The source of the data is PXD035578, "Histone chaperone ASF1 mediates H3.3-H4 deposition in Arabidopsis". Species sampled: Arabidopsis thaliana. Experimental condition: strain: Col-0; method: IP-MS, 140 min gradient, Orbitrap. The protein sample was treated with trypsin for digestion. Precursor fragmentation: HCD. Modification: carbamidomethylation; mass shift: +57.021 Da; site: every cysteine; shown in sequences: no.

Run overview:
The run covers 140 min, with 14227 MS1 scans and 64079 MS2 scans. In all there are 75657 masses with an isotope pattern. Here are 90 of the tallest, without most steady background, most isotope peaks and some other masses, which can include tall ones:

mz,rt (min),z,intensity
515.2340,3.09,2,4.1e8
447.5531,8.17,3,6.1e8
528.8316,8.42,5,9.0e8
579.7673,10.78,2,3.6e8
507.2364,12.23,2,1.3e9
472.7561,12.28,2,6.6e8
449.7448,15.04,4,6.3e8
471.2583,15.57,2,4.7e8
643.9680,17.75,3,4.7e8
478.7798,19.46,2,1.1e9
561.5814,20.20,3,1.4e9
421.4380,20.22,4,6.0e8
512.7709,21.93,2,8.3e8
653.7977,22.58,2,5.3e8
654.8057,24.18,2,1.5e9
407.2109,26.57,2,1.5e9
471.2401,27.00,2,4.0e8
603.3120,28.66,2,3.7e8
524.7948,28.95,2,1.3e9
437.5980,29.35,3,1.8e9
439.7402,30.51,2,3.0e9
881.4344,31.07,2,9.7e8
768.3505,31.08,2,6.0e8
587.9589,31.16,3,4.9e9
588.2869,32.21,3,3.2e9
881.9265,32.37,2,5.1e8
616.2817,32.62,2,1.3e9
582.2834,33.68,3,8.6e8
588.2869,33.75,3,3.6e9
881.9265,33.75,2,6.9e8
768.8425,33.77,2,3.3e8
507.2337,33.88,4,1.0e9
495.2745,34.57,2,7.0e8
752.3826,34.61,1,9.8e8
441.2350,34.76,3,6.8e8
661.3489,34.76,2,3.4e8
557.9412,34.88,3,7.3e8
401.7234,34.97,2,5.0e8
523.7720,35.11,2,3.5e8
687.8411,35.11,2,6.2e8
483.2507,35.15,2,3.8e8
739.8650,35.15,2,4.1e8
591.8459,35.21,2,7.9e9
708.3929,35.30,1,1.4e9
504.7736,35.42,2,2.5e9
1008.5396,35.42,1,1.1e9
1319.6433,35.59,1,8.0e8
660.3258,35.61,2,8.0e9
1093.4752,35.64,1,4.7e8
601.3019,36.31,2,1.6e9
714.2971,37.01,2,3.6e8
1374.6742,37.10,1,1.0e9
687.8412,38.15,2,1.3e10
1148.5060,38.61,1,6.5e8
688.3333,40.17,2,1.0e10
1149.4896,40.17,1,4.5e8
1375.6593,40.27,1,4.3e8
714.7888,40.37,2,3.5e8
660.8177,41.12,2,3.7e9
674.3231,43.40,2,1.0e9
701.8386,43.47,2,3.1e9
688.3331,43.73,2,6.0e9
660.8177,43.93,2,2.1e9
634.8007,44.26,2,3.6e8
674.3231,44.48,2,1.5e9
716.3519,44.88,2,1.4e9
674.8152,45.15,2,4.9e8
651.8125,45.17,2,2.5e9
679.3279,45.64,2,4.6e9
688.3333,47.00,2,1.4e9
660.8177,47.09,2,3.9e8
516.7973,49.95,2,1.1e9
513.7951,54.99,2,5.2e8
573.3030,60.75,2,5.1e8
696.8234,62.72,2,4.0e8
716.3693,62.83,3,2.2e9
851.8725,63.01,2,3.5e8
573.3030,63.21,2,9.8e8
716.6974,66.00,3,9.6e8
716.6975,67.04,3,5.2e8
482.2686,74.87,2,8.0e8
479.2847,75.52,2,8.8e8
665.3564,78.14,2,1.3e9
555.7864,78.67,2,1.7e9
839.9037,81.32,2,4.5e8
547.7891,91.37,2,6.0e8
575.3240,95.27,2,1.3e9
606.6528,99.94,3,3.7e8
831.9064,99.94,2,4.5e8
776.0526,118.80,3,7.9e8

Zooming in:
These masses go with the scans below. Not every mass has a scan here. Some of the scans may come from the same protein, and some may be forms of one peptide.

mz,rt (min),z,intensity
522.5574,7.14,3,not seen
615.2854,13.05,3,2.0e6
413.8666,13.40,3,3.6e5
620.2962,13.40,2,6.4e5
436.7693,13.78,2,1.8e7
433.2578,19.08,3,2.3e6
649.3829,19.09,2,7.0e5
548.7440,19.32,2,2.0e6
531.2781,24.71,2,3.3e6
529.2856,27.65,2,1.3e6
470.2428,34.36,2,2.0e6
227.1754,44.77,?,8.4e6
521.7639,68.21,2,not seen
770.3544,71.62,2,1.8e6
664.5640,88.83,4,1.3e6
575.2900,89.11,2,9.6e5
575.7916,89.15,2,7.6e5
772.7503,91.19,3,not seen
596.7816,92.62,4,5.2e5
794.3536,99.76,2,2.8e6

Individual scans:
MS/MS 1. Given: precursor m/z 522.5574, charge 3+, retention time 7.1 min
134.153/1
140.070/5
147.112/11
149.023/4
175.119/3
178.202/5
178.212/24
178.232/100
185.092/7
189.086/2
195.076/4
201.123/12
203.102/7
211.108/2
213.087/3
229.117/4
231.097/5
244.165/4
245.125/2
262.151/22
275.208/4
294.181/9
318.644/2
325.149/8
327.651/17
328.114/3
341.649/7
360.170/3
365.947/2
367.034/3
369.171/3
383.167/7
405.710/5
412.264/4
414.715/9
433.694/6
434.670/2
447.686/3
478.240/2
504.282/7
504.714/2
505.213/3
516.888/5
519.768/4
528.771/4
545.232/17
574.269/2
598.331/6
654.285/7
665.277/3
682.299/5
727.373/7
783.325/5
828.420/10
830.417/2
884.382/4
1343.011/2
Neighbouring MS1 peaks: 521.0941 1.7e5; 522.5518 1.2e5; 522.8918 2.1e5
ID: SREGDHTENYDSR, 99%
Ion assignments: y(1) at 175.119; y(2)-NH3 at 245.125; y(2) at 262.151; y(5)-H2O²⁺ at 318.644; y(5)²⁺ at 327.651; b(6)²⁺ at 341.649; b(7)-H2O²⁺ at 383.167; b(8)-H2O²⁺ at 447.686; b(9)-H2O²⁺ at 504.714; prec-NH3³⁺ at 516.888; b(5) at 545.232; y(5) at 654.285; b(6) at 682.299; y(7) at 884.382

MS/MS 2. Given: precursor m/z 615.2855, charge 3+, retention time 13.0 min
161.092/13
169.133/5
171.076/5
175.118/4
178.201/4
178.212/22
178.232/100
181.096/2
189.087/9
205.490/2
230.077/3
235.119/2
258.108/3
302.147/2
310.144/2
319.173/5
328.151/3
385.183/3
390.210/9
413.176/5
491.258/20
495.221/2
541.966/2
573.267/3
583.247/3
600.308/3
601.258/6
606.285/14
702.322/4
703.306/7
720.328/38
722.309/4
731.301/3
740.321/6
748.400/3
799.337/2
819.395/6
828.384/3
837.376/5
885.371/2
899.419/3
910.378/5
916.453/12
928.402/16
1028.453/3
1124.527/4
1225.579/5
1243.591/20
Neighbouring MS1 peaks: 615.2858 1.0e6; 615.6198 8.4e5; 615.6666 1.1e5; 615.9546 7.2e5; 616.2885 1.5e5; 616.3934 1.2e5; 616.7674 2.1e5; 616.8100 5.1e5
ID: STSSTHPTEPVNDTASGR, 99%
Ion assignments: a(2) at 161.092; b(2)-H2O at 171.076; y(1) at 175.118; b(2) at 189.087; internal ND at 230.077; internal HP at 235.119; b(3)-H2O at 258.108; y(3)-NH3 at 302.147; y(3) at 319.173; internal PTE at 328.151; y(4) at 390.210; internal SSTH at 413.176; y(5) at 491.258; a(6) at 573.267; b(6)-H2O at 583.247; b(6) at 601.258; y(6) at 606.285; y(7)-H2O at 702.322; y(7)-NH3 at 703.306; y(7) at 720.328; y(8) at 819.395; y(16)²⁺ at 828.384; y(9)-NH3 at 899.419; y(9) at 916.453; b(9) at 928.402; b(11) at 1124.527; y(12)-H2O at 1225.579; y(12) at 1243.591

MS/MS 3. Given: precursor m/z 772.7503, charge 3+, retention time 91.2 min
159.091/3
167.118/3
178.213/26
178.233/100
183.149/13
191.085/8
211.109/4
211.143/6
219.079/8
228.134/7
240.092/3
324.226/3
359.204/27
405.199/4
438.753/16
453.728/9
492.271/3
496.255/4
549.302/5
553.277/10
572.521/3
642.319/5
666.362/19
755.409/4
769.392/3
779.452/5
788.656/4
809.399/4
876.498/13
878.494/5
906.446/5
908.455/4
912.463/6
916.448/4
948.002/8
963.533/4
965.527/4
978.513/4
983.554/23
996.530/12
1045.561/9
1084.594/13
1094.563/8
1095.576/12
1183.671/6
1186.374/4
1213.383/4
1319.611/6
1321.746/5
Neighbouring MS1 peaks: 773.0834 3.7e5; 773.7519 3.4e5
ID: LNPPPIGGSYHVTPITVVDPSR, 90%
Ion assignments: b(2)-NH3 at 211.109; b(2) at 228.134; y(3) at 359.204; y(7)-H2O at 755.409; y(18)²⁺ at 948.002; y(9)-H2O at 965.527; b(10)-H2O at 978.513; y(9) at 983.554; b(10) at 996.530; y(10) at 1084.594; y(11) at 1183.671

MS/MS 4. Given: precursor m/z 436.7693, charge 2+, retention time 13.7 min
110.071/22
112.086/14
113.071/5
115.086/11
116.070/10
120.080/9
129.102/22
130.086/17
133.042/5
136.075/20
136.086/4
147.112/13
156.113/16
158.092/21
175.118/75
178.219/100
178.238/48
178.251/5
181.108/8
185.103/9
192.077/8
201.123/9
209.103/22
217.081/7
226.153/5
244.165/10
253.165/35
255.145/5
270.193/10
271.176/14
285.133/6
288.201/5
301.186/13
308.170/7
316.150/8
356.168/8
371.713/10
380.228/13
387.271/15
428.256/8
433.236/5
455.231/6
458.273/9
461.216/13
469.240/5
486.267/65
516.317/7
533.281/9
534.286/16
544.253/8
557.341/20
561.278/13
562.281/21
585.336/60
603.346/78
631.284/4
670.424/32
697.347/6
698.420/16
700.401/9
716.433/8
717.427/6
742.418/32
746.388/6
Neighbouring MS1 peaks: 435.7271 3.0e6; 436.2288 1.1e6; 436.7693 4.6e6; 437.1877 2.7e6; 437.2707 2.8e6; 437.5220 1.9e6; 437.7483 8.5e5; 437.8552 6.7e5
ID: RISEVIR, 75%; else IRSVELR, 20%
Ion assignments (first sequence): immonium R-NH3 at 112.086; y(1)-NH3 at 158.092; y(1) at 175.118; b(2)-NH3 at 253.165; b(2) at 270.193; y(2)-NH3 at 271.176; y(2) at 288.201; internal SEV at 316.150; y(3) at 387.271; prec-NH3²⁺ at 428.256; a(4) at 458.273; b(4)-NH3 at 469.240; b(4) at 486.267; y(4) at 516.317; a(5) at 557.341; b(5) at 585.336; y(5) at 603.346; a(6) at 670.424; b(6) at 698.420; y(6) at 716.433

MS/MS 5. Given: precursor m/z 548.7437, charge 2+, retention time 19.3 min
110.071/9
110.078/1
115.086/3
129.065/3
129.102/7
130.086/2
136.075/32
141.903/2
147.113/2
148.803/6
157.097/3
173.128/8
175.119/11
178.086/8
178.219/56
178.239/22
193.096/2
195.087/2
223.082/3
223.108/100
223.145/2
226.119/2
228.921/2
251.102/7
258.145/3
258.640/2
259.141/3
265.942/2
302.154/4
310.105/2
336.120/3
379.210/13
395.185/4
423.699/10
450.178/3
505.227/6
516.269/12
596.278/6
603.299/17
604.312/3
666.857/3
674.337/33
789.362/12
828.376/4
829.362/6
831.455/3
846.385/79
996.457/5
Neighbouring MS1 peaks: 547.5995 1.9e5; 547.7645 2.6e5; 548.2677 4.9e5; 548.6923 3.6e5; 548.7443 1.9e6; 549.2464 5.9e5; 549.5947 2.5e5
ID: SYGDASHGFR, 99%
Ion assignments: immonium H at 110.071; immonium Y at 136.075; y(1) at 175.119; internal HG at 195.087; a(2) at 223.108; b(2) at 251.102; y(5)²⁺ at 302.154; internal YGD at 336.120; y(3) at 379.210; y(7)²⁺ at 395.185; y(8)²⁺ at 423.699; y(9)²⁺ at 505.227; y(4) at 516.269; y(5) at 603.299; y(6) at 674.337; y(7) at 789.362; y(8)-H2O at 828.376; y(8)-NH3 at 829.362; y(8) at 846.385

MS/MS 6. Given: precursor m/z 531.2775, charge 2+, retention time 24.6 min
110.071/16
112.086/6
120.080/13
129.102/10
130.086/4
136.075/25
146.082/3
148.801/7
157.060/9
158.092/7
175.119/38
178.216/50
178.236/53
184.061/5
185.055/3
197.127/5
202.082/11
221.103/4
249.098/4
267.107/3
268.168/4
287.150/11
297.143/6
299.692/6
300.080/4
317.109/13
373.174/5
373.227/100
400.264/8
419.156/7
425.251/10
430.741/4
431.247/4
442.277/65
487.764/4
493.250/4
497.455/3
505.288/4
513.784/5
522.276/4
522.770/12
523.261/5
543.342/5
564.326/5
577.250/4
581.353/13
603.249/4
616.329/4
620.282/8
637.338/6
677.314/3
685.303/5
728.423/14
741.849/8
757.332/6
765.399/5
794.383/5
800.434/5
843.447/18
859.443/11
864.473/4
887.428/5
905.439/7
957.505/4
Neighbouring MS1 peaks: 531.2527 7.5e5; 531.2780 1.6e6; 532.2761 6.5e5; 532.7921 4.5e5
ID: SNDFRPGLR, 98%
Ion assignments: immonium R-NH3 at 112.086; immonium F at 120.080; y(1)-NH3 at 158.092; y(1) at 175.119; b(2)-NH3 at 185.055; b(2) at 202.082; internal PGL at 268.168; y(5)²⁺ at 299.692; b(3)-NH3 at 300.080; b(3) at 317.109; y(6)²⁺ at 373.227; y(4)-NH3 at 425.251; y(7)²⁺ at 430.741; y(4) at 442.277; y(8)²⁺ at 487.764; prec-H2O²⁺ at 522.276; prec-NH3²⁺ at 522.770; y(5)-NH3 at 581.353; b(5)-NH3 at 603.249; b(5) at 620.282; y(6)-NH3 at 728.423; b(7)-NH3 at 757.332; y(7)-NH3 at 843.447; a(8) at 859.443; b(8) at 887.428; y(8)-NH3 at 957.505

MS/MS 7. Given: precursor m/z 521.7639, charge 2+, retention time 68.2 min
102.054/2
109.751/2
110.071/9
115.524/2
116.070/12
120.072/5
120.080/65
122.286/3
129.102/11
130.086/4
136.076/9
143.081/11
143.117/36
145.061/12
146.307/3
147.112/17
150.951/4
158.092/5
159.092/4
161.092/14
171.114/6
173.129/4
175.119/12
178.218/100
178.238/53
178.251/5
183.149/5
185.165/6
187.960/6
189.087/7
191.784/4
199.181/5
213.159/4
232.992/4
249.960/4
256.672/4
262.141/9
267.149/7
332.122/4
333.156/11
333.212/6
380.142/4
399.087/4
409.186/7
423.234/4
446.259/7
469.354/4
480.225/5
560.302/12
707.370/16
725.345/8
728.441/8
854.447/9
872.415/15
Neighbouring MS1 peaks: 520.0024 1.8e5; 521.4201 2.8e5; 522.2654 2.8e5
ID: STFFNAIDK, 99%
Ion assignments: immonium F at 120.080; y(1)-H2O at 129.102; y(1)-NH3 at 130.086; y(1) at 147.112; a(2) at 161.092; b(2) at 189.087; y(2) at 262.141; internal FNA at 333.156; internal FFN at 409.186; y(4) at 446.259; internal FFNA at 480.225; y(5) at 560.302; y(6) at 707.370; y(7) at 854.447

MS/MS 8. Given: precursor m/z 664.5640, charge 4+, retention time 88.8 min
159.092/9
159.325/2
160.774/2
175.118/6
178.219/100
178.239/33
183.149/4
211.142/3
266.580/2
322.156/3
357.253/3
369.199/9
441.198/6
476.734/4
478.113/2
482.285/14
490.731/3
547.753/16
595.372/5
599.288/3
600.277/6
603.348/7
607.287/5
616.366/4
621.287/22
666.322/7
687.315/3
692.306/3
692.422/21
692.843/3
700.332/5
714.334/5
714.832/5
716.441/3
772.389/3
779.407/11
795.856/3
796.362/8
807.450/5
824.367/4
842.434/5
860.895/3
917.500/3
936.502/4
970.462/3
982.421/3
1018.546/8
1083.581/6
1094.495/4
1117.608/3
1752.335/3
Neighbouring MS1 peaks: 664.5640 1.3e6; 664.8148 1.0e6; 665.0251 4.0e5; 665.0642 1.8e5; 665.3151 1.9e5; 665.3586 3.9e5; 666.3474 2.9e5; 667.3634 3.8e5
ID: DRVGGDSHGVNFWYEEDPLIGHR, 99%
Ion assignments: immonium W at 159.092; y(1) at 175.118; y(3) at 369.199; b(9)²⁺ at 441.198; y(4) at 482.285; b(10)²⁺ at 490.731; b(11)²⁺ at 547.753; y(5) at 595.372; b(6) at 600.277; b(12)²⁺ at 621.287; b(7) at 687.315; y(6) at 692.422; b(13)²⁺ at 714.334; b(13)²⁺+i at 714.832; b(14)²⁺ at 795.856; y(7) at 807.450; b(8) at 824.367; y(8) at 936.502; b(17)²⁺ at 982.421; b(11) at 1094.495

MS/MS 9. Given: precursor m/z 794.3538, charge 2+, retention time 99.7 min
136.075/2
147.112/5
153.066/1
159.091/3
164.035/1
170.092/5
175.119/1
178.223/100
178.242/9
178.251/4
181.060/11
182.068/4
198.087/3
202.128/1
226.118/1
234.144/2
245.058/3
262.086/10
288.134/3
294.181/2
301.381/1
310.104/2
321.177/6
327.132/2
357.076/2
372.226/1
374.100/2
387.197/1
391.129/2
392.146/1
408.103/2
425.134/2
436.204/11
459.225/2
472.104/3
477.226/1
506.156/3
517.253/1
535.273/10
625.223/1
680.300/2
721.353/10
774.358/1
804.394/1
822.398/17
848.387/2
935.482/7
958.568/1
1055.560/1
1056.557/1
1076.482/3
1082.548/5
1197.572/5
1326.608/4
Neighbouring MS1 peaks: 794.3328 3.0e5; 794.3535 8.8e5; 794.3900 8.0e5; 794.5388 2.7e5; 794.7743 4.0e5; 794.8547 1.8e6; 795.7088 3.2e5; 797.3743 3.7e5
ID: NM(ox)EDFITWVDSSK, 99%
Ion assignments: y(1) at 147.112; immonium W at 159.091; b(2)-CH4SO at 198.087; y(2) at 234.144; b(2)-NH3 at 245.058; b(2) at 262.086; y(3) at 321.177; b(3)-CH4SO at 327.132; b(3)-NH3 at 374.100; b(3) at 391.129; internal EDF at 392.146; y(4) at 436.204; b(4) at 506.156; y(5)-H2O at 517.253; y(5) at 535.273; y(6) at 721.353; y(7)-H2O at 804.394; y(7) at 822.398; y(8) at 935.482; y(9) at 1082.548; y(10) at 1197.572; y(11) at 1326.608

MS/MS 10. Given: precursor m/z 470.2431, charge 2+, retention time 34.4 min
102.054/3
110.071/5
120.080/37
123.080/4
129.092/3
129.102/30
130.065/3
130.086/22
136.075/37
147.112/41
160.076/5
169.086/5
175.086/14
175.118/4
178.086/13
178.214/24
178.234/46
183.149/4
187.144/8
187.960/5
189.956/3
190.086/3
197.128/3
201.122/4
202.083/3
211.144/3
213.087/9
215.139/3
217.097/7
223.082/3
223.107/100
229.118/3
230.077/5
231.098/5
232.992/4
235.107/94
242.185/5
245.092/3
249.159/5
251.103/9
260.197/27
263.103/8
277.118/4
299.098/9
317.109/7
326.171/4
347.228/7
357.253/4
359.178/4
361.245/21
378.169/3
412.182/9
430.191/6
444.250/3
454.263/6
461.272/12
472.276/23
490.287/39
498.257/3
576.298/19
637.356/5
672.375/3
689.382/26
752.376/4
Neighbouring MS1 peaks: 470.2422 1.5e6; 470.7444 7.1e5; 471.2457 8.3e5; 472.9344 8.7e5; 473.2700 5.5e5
ID: SYIDNSLK, 95%
Ion assignments: y(1)-H2O at 129.102; y(1)-NH3 at 130.086; immonium Y at 136.075; y(1) at 147.112; a(2) at 223.107; y(2)-H2O at 242.185; b(2) at 251.103; y(2) at 260.197; internal DNS-H2O at 299.098; internal DNS at 317.109; y(3) at 347.228; internal IDNS at 430.191; y(4)-NH3 at 444.250; y(4) at 461.272; y(5) at 576.298; y(6) at 689.382

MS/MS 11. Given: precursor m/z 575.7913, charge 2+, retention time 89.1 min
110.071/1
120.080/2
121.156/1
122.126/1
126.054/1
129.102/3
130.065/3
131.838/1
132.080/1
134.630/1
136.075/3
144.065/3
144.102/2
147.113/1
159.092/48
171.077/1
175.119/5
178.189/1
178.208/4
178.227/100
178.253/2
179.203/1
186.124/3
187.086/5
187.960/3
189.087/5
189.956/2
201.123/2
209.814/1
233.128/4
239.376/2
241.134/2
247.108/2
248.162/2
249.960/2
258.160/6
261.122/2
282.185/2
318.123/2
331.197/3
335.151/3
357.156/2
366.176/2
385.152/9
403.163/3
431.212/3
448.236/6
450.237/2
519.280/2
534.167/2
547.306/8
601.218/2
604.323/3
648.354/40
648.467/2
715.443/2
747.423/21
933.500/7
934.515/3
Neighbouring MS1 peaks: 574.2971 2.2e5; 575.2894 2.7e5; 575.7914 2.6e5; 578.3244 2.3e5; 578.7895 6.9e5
ID: DTWVTVLCR as its M+1 isotope, 99%
Ion assignments: immonium W at 159.092; y(1) at 175.119; a(2) at 189.087; internal VT at 201.123; y(2)-NH3 at 318.123; y(2) at 335.151; b(3)-H2O at 385.152; b(3) at 403.163; y(3)-NH3 at 431.212; y(3) at 448.236; y(4) at 547.306; y(5) at 648.354; y(6) at 747.423; y(7) at 933.500

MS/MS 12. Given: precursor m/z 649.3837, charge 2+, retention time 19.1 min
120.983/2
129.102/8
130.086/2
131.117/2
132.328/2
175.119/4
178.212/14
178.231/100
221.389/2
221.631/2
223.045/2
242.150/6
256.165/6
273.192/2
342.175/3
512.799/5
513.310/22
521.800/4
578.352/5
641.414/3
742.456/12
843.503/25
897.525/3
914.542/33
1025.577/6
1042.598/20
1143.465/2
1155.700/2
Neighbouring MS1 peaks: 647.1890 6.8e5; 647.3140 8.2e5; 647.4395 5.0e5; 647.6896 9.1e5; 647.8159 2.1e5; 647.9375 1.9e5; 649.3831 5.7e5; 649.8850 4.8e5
ID: AAIQATTKPIQR, 99%
Ion assignments: y(1) at 175.119; internal IQ at 242.150; b(3) at 256.165; y(9)-H2O²⁺ at 512.799; y(4) at 513.310; y(9)²⁺ at 521.800; y(10)²⁺ at 578.352; y(5) at 641.414; y(6) at 742.456; y(7) at 843.503; y(8)-NH3 at 897.525; y(8) at 914.542; y(9)-NH3 at 1025.577; y(9) at 1042.598

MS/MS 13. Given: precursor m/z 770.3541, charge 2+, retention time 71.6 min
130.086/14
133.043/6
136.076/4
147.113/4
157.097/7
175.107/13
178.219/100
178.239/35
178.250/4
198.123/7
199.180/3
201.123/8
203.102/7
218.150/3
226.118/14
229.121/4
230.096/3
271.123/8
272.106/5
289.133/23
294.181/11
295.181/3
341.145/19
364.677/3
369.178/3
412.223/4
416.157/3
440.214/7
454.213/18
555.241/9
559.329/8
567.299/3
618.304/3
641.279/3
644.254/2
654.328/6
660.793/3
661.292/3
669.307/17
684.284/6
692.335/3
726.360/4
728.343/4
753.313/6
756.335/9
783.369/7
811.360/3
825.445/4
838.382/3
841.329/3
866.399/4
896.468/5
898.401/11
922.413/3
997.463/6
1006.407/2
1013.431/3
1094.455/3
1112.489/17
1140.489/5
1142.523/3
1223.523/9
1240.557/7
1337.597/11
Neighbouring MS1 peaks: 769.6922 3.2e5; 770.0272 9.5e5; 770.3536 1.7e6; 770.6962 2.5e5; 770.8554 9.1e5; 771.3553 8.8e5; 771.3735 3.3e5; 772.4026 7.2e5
ID: TTPQDVDESICKF, 99%
Ion assignments: immonium C(cam) at 133.043; a(2) at 175.107; b(2) at 203.102; y(2) at 294.181; internal PQD at 341.145; internal PQDV at 440.214; y(3) at 454.213; internal PQDVD at 555.241; y(4) at 567.299; y(5) at 654.328; y(11)-NH3²⁺ at 660.793; y(11)-NH3²⁺+i at 661.292; y(11)²⁺ at 669.307; internal PQDVDE at 684.284; y(6) at 783.369; y(7) at 898.401; y(8) at 997.463; y(9) at 1112.489; y(10)-NH3 at 1223.523; y(10) at 1240.557; y(11) at 1337.597

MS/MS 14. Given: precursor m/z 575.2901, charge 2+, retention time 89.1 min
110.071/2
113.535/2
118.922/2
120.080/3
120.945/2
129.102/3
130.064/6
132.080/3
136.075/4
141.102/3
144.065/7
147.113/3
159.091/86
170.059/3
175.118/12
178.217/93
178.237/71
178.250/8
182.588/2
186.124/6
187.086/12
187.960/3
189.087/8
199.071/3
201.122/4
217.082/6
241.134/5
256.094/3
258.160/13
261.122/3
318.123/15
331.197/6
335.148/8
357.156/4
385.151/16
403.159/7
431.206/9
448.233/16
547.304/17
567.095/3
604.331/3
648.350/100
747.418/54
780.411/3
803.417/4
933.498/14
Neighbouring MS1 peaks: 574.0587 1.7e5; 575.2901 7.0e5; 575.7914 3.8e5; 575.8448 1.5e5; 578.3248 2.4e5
ID: DTWVTVLCR, 99%
Ion assignments: immonium W at 159.091; y(1) at 175.118; a(2) at 189.087; b(2)-H2O at 199.071; internal VT at 201.122; b(2) at 217.082; y(2)-NH3 at 318.123; y(2) at 335.148; b(3)-H2O at 385.151; b(3) at 403.159; y(3)-NH3 at 431.206; y(3) at 448.233; y(4) at 547.304; y(5) at 648.350; y(6) at 747.418; y(7) at 933.498

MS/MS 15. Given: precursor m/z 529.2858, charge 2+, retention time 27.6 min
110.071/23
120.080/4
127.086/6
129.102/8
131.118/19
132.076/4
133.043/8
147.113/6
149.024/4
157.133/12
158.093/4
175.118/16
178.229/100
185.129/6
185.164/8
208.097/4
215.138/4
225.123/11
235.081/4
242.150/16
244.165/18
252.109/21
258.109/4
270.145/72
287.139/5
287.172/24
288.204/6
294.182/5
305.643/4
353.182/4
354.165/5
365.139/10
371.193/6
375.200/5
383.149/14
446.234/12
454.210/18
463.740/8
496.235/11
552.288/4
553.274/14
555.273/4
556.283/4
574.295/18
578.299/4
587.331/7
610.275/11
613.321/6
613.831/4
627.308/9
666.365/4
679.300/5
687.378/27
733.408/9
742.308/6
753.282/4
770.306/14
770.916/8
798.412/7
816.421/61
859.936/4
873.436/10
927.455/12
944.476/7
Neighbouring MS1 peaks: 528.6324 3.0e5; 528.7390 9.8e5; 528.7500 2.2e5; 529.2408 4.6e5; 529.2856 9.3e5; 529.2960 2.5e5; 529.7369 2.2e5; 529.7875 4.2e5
ID: LQELQAAER, 99%
Ion assignments: y(1)-NH3 at 158.093; y(1) at 175.118; b(2)-NH3 at 225.123; b(2) at 242.150; y(2)-NH3 at 287.139; b(3)-H2O at 353.182; b(3)-NH3 at 354.165; b(3) at 371.193; y(3) at 375.200; y(4) at 446.234; y(8)-H2O²⁺ at 463.740; y(5)-H2O at 556.283; y(5) at 574.295; y(6) at 687.378; y(7)-H2O at 798.412; y(7) at 816.421; y(8)-NH3 at 927.455; y(8) at 944.476

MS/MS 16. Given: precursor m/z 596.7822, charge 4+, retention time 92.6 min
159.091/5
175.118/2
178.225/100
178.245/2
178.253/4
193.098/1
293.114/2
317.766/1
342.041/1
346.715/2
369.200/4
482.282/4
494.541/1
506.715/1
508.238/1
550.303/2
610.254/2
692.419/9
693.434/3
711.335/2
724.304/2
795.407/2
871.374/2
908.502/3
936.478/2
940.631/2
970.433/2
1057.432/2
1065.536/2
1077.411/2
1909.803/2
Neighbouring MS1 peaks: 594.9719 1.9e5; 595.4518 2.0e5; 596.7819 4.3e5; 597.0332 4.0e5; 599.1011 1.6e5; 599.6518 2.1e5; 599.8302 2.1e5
Compared with scan 8, this peptide measures about 271.13 Da lighter. The peaks in common include scan 8's y(1), y(3), y(4) and y(6).
ID: VGGDSHGVNFWYEEDPLIGHR, 90%
Ion assignments: immonium W at 159.091; y(1) at 175.118; y(6)²⁺ at 346.715; y(3) at 369.200; y(4) at 482.282; b(7) at 610.254; y(6) at 692.419; y(8) at 936.478; b(10) at 970.433; y(9) at 1065.536

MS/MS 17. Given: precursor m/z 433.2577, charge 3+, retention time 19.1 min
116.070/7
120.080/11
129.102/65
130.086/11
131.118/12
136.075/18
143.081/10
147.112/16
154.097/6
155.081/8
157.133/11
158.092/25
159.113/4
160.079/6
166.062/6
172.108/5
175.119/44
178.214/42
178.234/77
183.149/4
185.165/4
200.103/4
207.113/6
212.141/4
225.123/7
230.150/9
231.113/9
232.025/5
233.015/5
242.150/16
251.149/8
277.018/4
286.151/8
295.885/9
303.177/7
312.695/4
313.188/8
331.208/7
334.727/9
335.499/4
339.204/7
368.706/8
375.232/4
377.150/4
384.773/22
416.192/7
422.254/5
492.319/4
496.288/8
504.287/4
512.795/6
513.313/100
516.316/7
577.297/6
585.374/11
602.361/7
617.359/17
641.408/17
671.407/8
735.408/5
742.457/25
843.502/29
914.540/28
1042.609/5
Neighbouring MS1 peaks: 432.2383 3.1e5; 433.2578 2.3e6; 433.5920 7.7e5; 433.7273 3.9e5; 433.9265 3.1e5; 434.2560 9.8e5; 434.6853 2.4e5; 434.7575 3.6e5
The same neutral mass as scan 12, in a different charge state and at about the same time. Shared peaks include scan 12's y(1), y(4), y(5), y(6), y(7) and y(8).
ID: AAIQATTKPIQR, 99%
Ion assignments: b(2) at 143.081; y(1)-NH3 at 158.092; y(1) at 175.119; y(2)-NH3 at 286.151; y(2) at 303.177; y(5)-NH3²⁺ at 312.695; internal AIQ at 313.188; internal PIQ at 339.204; y(7)²⁺ at 422.254; y(4)-NH3 at 496.288; y(9)-H2O²⁺ at 512.795; y(4) at 513.313; y(5) at 641.408; y(6) at 742.457; y(7) at 843.502; y(8) at 914.540

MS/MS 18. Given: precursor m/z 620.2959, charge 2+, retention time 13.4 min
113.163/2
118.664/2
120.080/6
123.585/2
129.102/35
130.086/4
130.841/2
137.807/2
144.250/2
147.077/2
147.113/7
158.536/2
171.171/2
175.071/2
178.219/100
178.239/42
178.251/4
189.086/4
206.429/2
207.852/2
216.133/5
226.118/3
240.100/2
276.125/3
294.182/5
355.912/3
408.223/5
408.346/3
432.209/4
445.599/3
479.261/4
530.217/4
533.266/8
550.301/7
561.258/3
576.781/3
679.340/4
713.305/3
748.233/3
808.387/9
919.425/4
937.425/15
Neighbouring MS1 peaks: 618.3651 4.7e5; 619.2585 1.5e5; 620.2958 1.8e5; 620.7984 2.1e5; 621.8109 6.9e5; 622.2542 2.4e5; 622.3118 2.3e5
ID: SSKEEEAANFK, 99%
Ion assignments: immonium F at 120.080; y(1)-H2O at 129.102; y(1)-NH3 at 130.086; a(2) at 147.077; y(1) at 147.113; b(2) at 175.071; y(2) at 294.182; y(3) at 408.223; b(4) at 432.209; y(4) at 479.261; y(9)²⁺ at 533.266; y(5) at 550.301; b(5) at 561.258; y(10)²⁺ at 576.781; y(6) at 679.340; y(7) at 808.387; y(8)-H2O at 919.425; y(8) at 937.425

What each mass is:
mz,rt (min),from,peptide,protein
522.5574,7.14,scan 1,SREGDHTENYDSR,AUXI1 (or a close relative)
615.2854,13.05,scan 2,STSSTHPTEPVNDTASGR,DDR4
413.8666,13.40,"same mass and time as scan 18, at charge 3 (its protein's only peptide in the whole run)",SSKEEEAANFK,RRP45B (rests on one peptide)
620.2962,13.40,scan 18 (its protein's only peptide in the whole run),SSKEEEAANFK,RRP45B (rests on one peptide)
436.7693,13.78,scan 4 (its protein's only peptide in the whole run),RISEVIR (uncertain),"SEOB, if the peptide is right (rests on one peptide)"
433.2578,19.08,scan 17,AAIQATTKPIQR,SWC2
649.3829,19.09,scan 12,AAIQATTKPIQR,SWC2
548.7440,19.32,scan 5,SYGDASHGFR,CFM9
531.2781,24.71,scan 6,SNDFRPGLR,DDR4
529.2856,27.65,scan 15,LQELQAAER,DDR4
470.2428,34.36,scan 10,SYIDNSLK,DDR4
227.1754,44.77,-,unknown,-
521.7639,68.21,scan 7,STFFNAIDK,CFM9
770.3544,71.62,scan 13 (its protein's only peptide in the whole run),TTPQDVDESICKF,RPS13A (rests on one peptide)
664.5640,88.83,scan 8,DRVGGDSHGVNFWYEEDPLIGHR,DDR4
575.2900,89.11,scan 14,DTWVTVLCR,DDR4
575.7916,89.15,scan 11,DTWVTVLCR as its M+1 isotope,DDR4
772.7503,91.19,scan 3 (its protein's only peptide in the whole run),LNPPPIGGSYHVTPITVVDPSR,F5O11.10 (Q9LNA8) (rests on one peptide)
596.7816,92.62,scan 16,VGGDSHGVNFWYEEDPLIGHR,DDR4
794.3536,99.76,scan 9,NM(ox)EDFITWVDSSK,U3 small nucleolar ribonucleoprotein protein IMP3 (A0A7G2F8N7)

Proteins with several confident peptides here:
- Scans 2, 6, 8, 10, 11, 14, 15 and 16: 7 peptides of DDT domain-containing protein DDR4 (DDR4, F4IDY7). These scans cover residues 50-58, 197-205, 259-266, 277-299, 453-470 and 604-612 of its 750 residues.
- Scans 5 and 7: 2 peptides of CRM-domain containing factor CFM9, mitochondrial (CFM9, Q9LT57). These scans cover residues 242-250 and 336-345 of its 491 residues.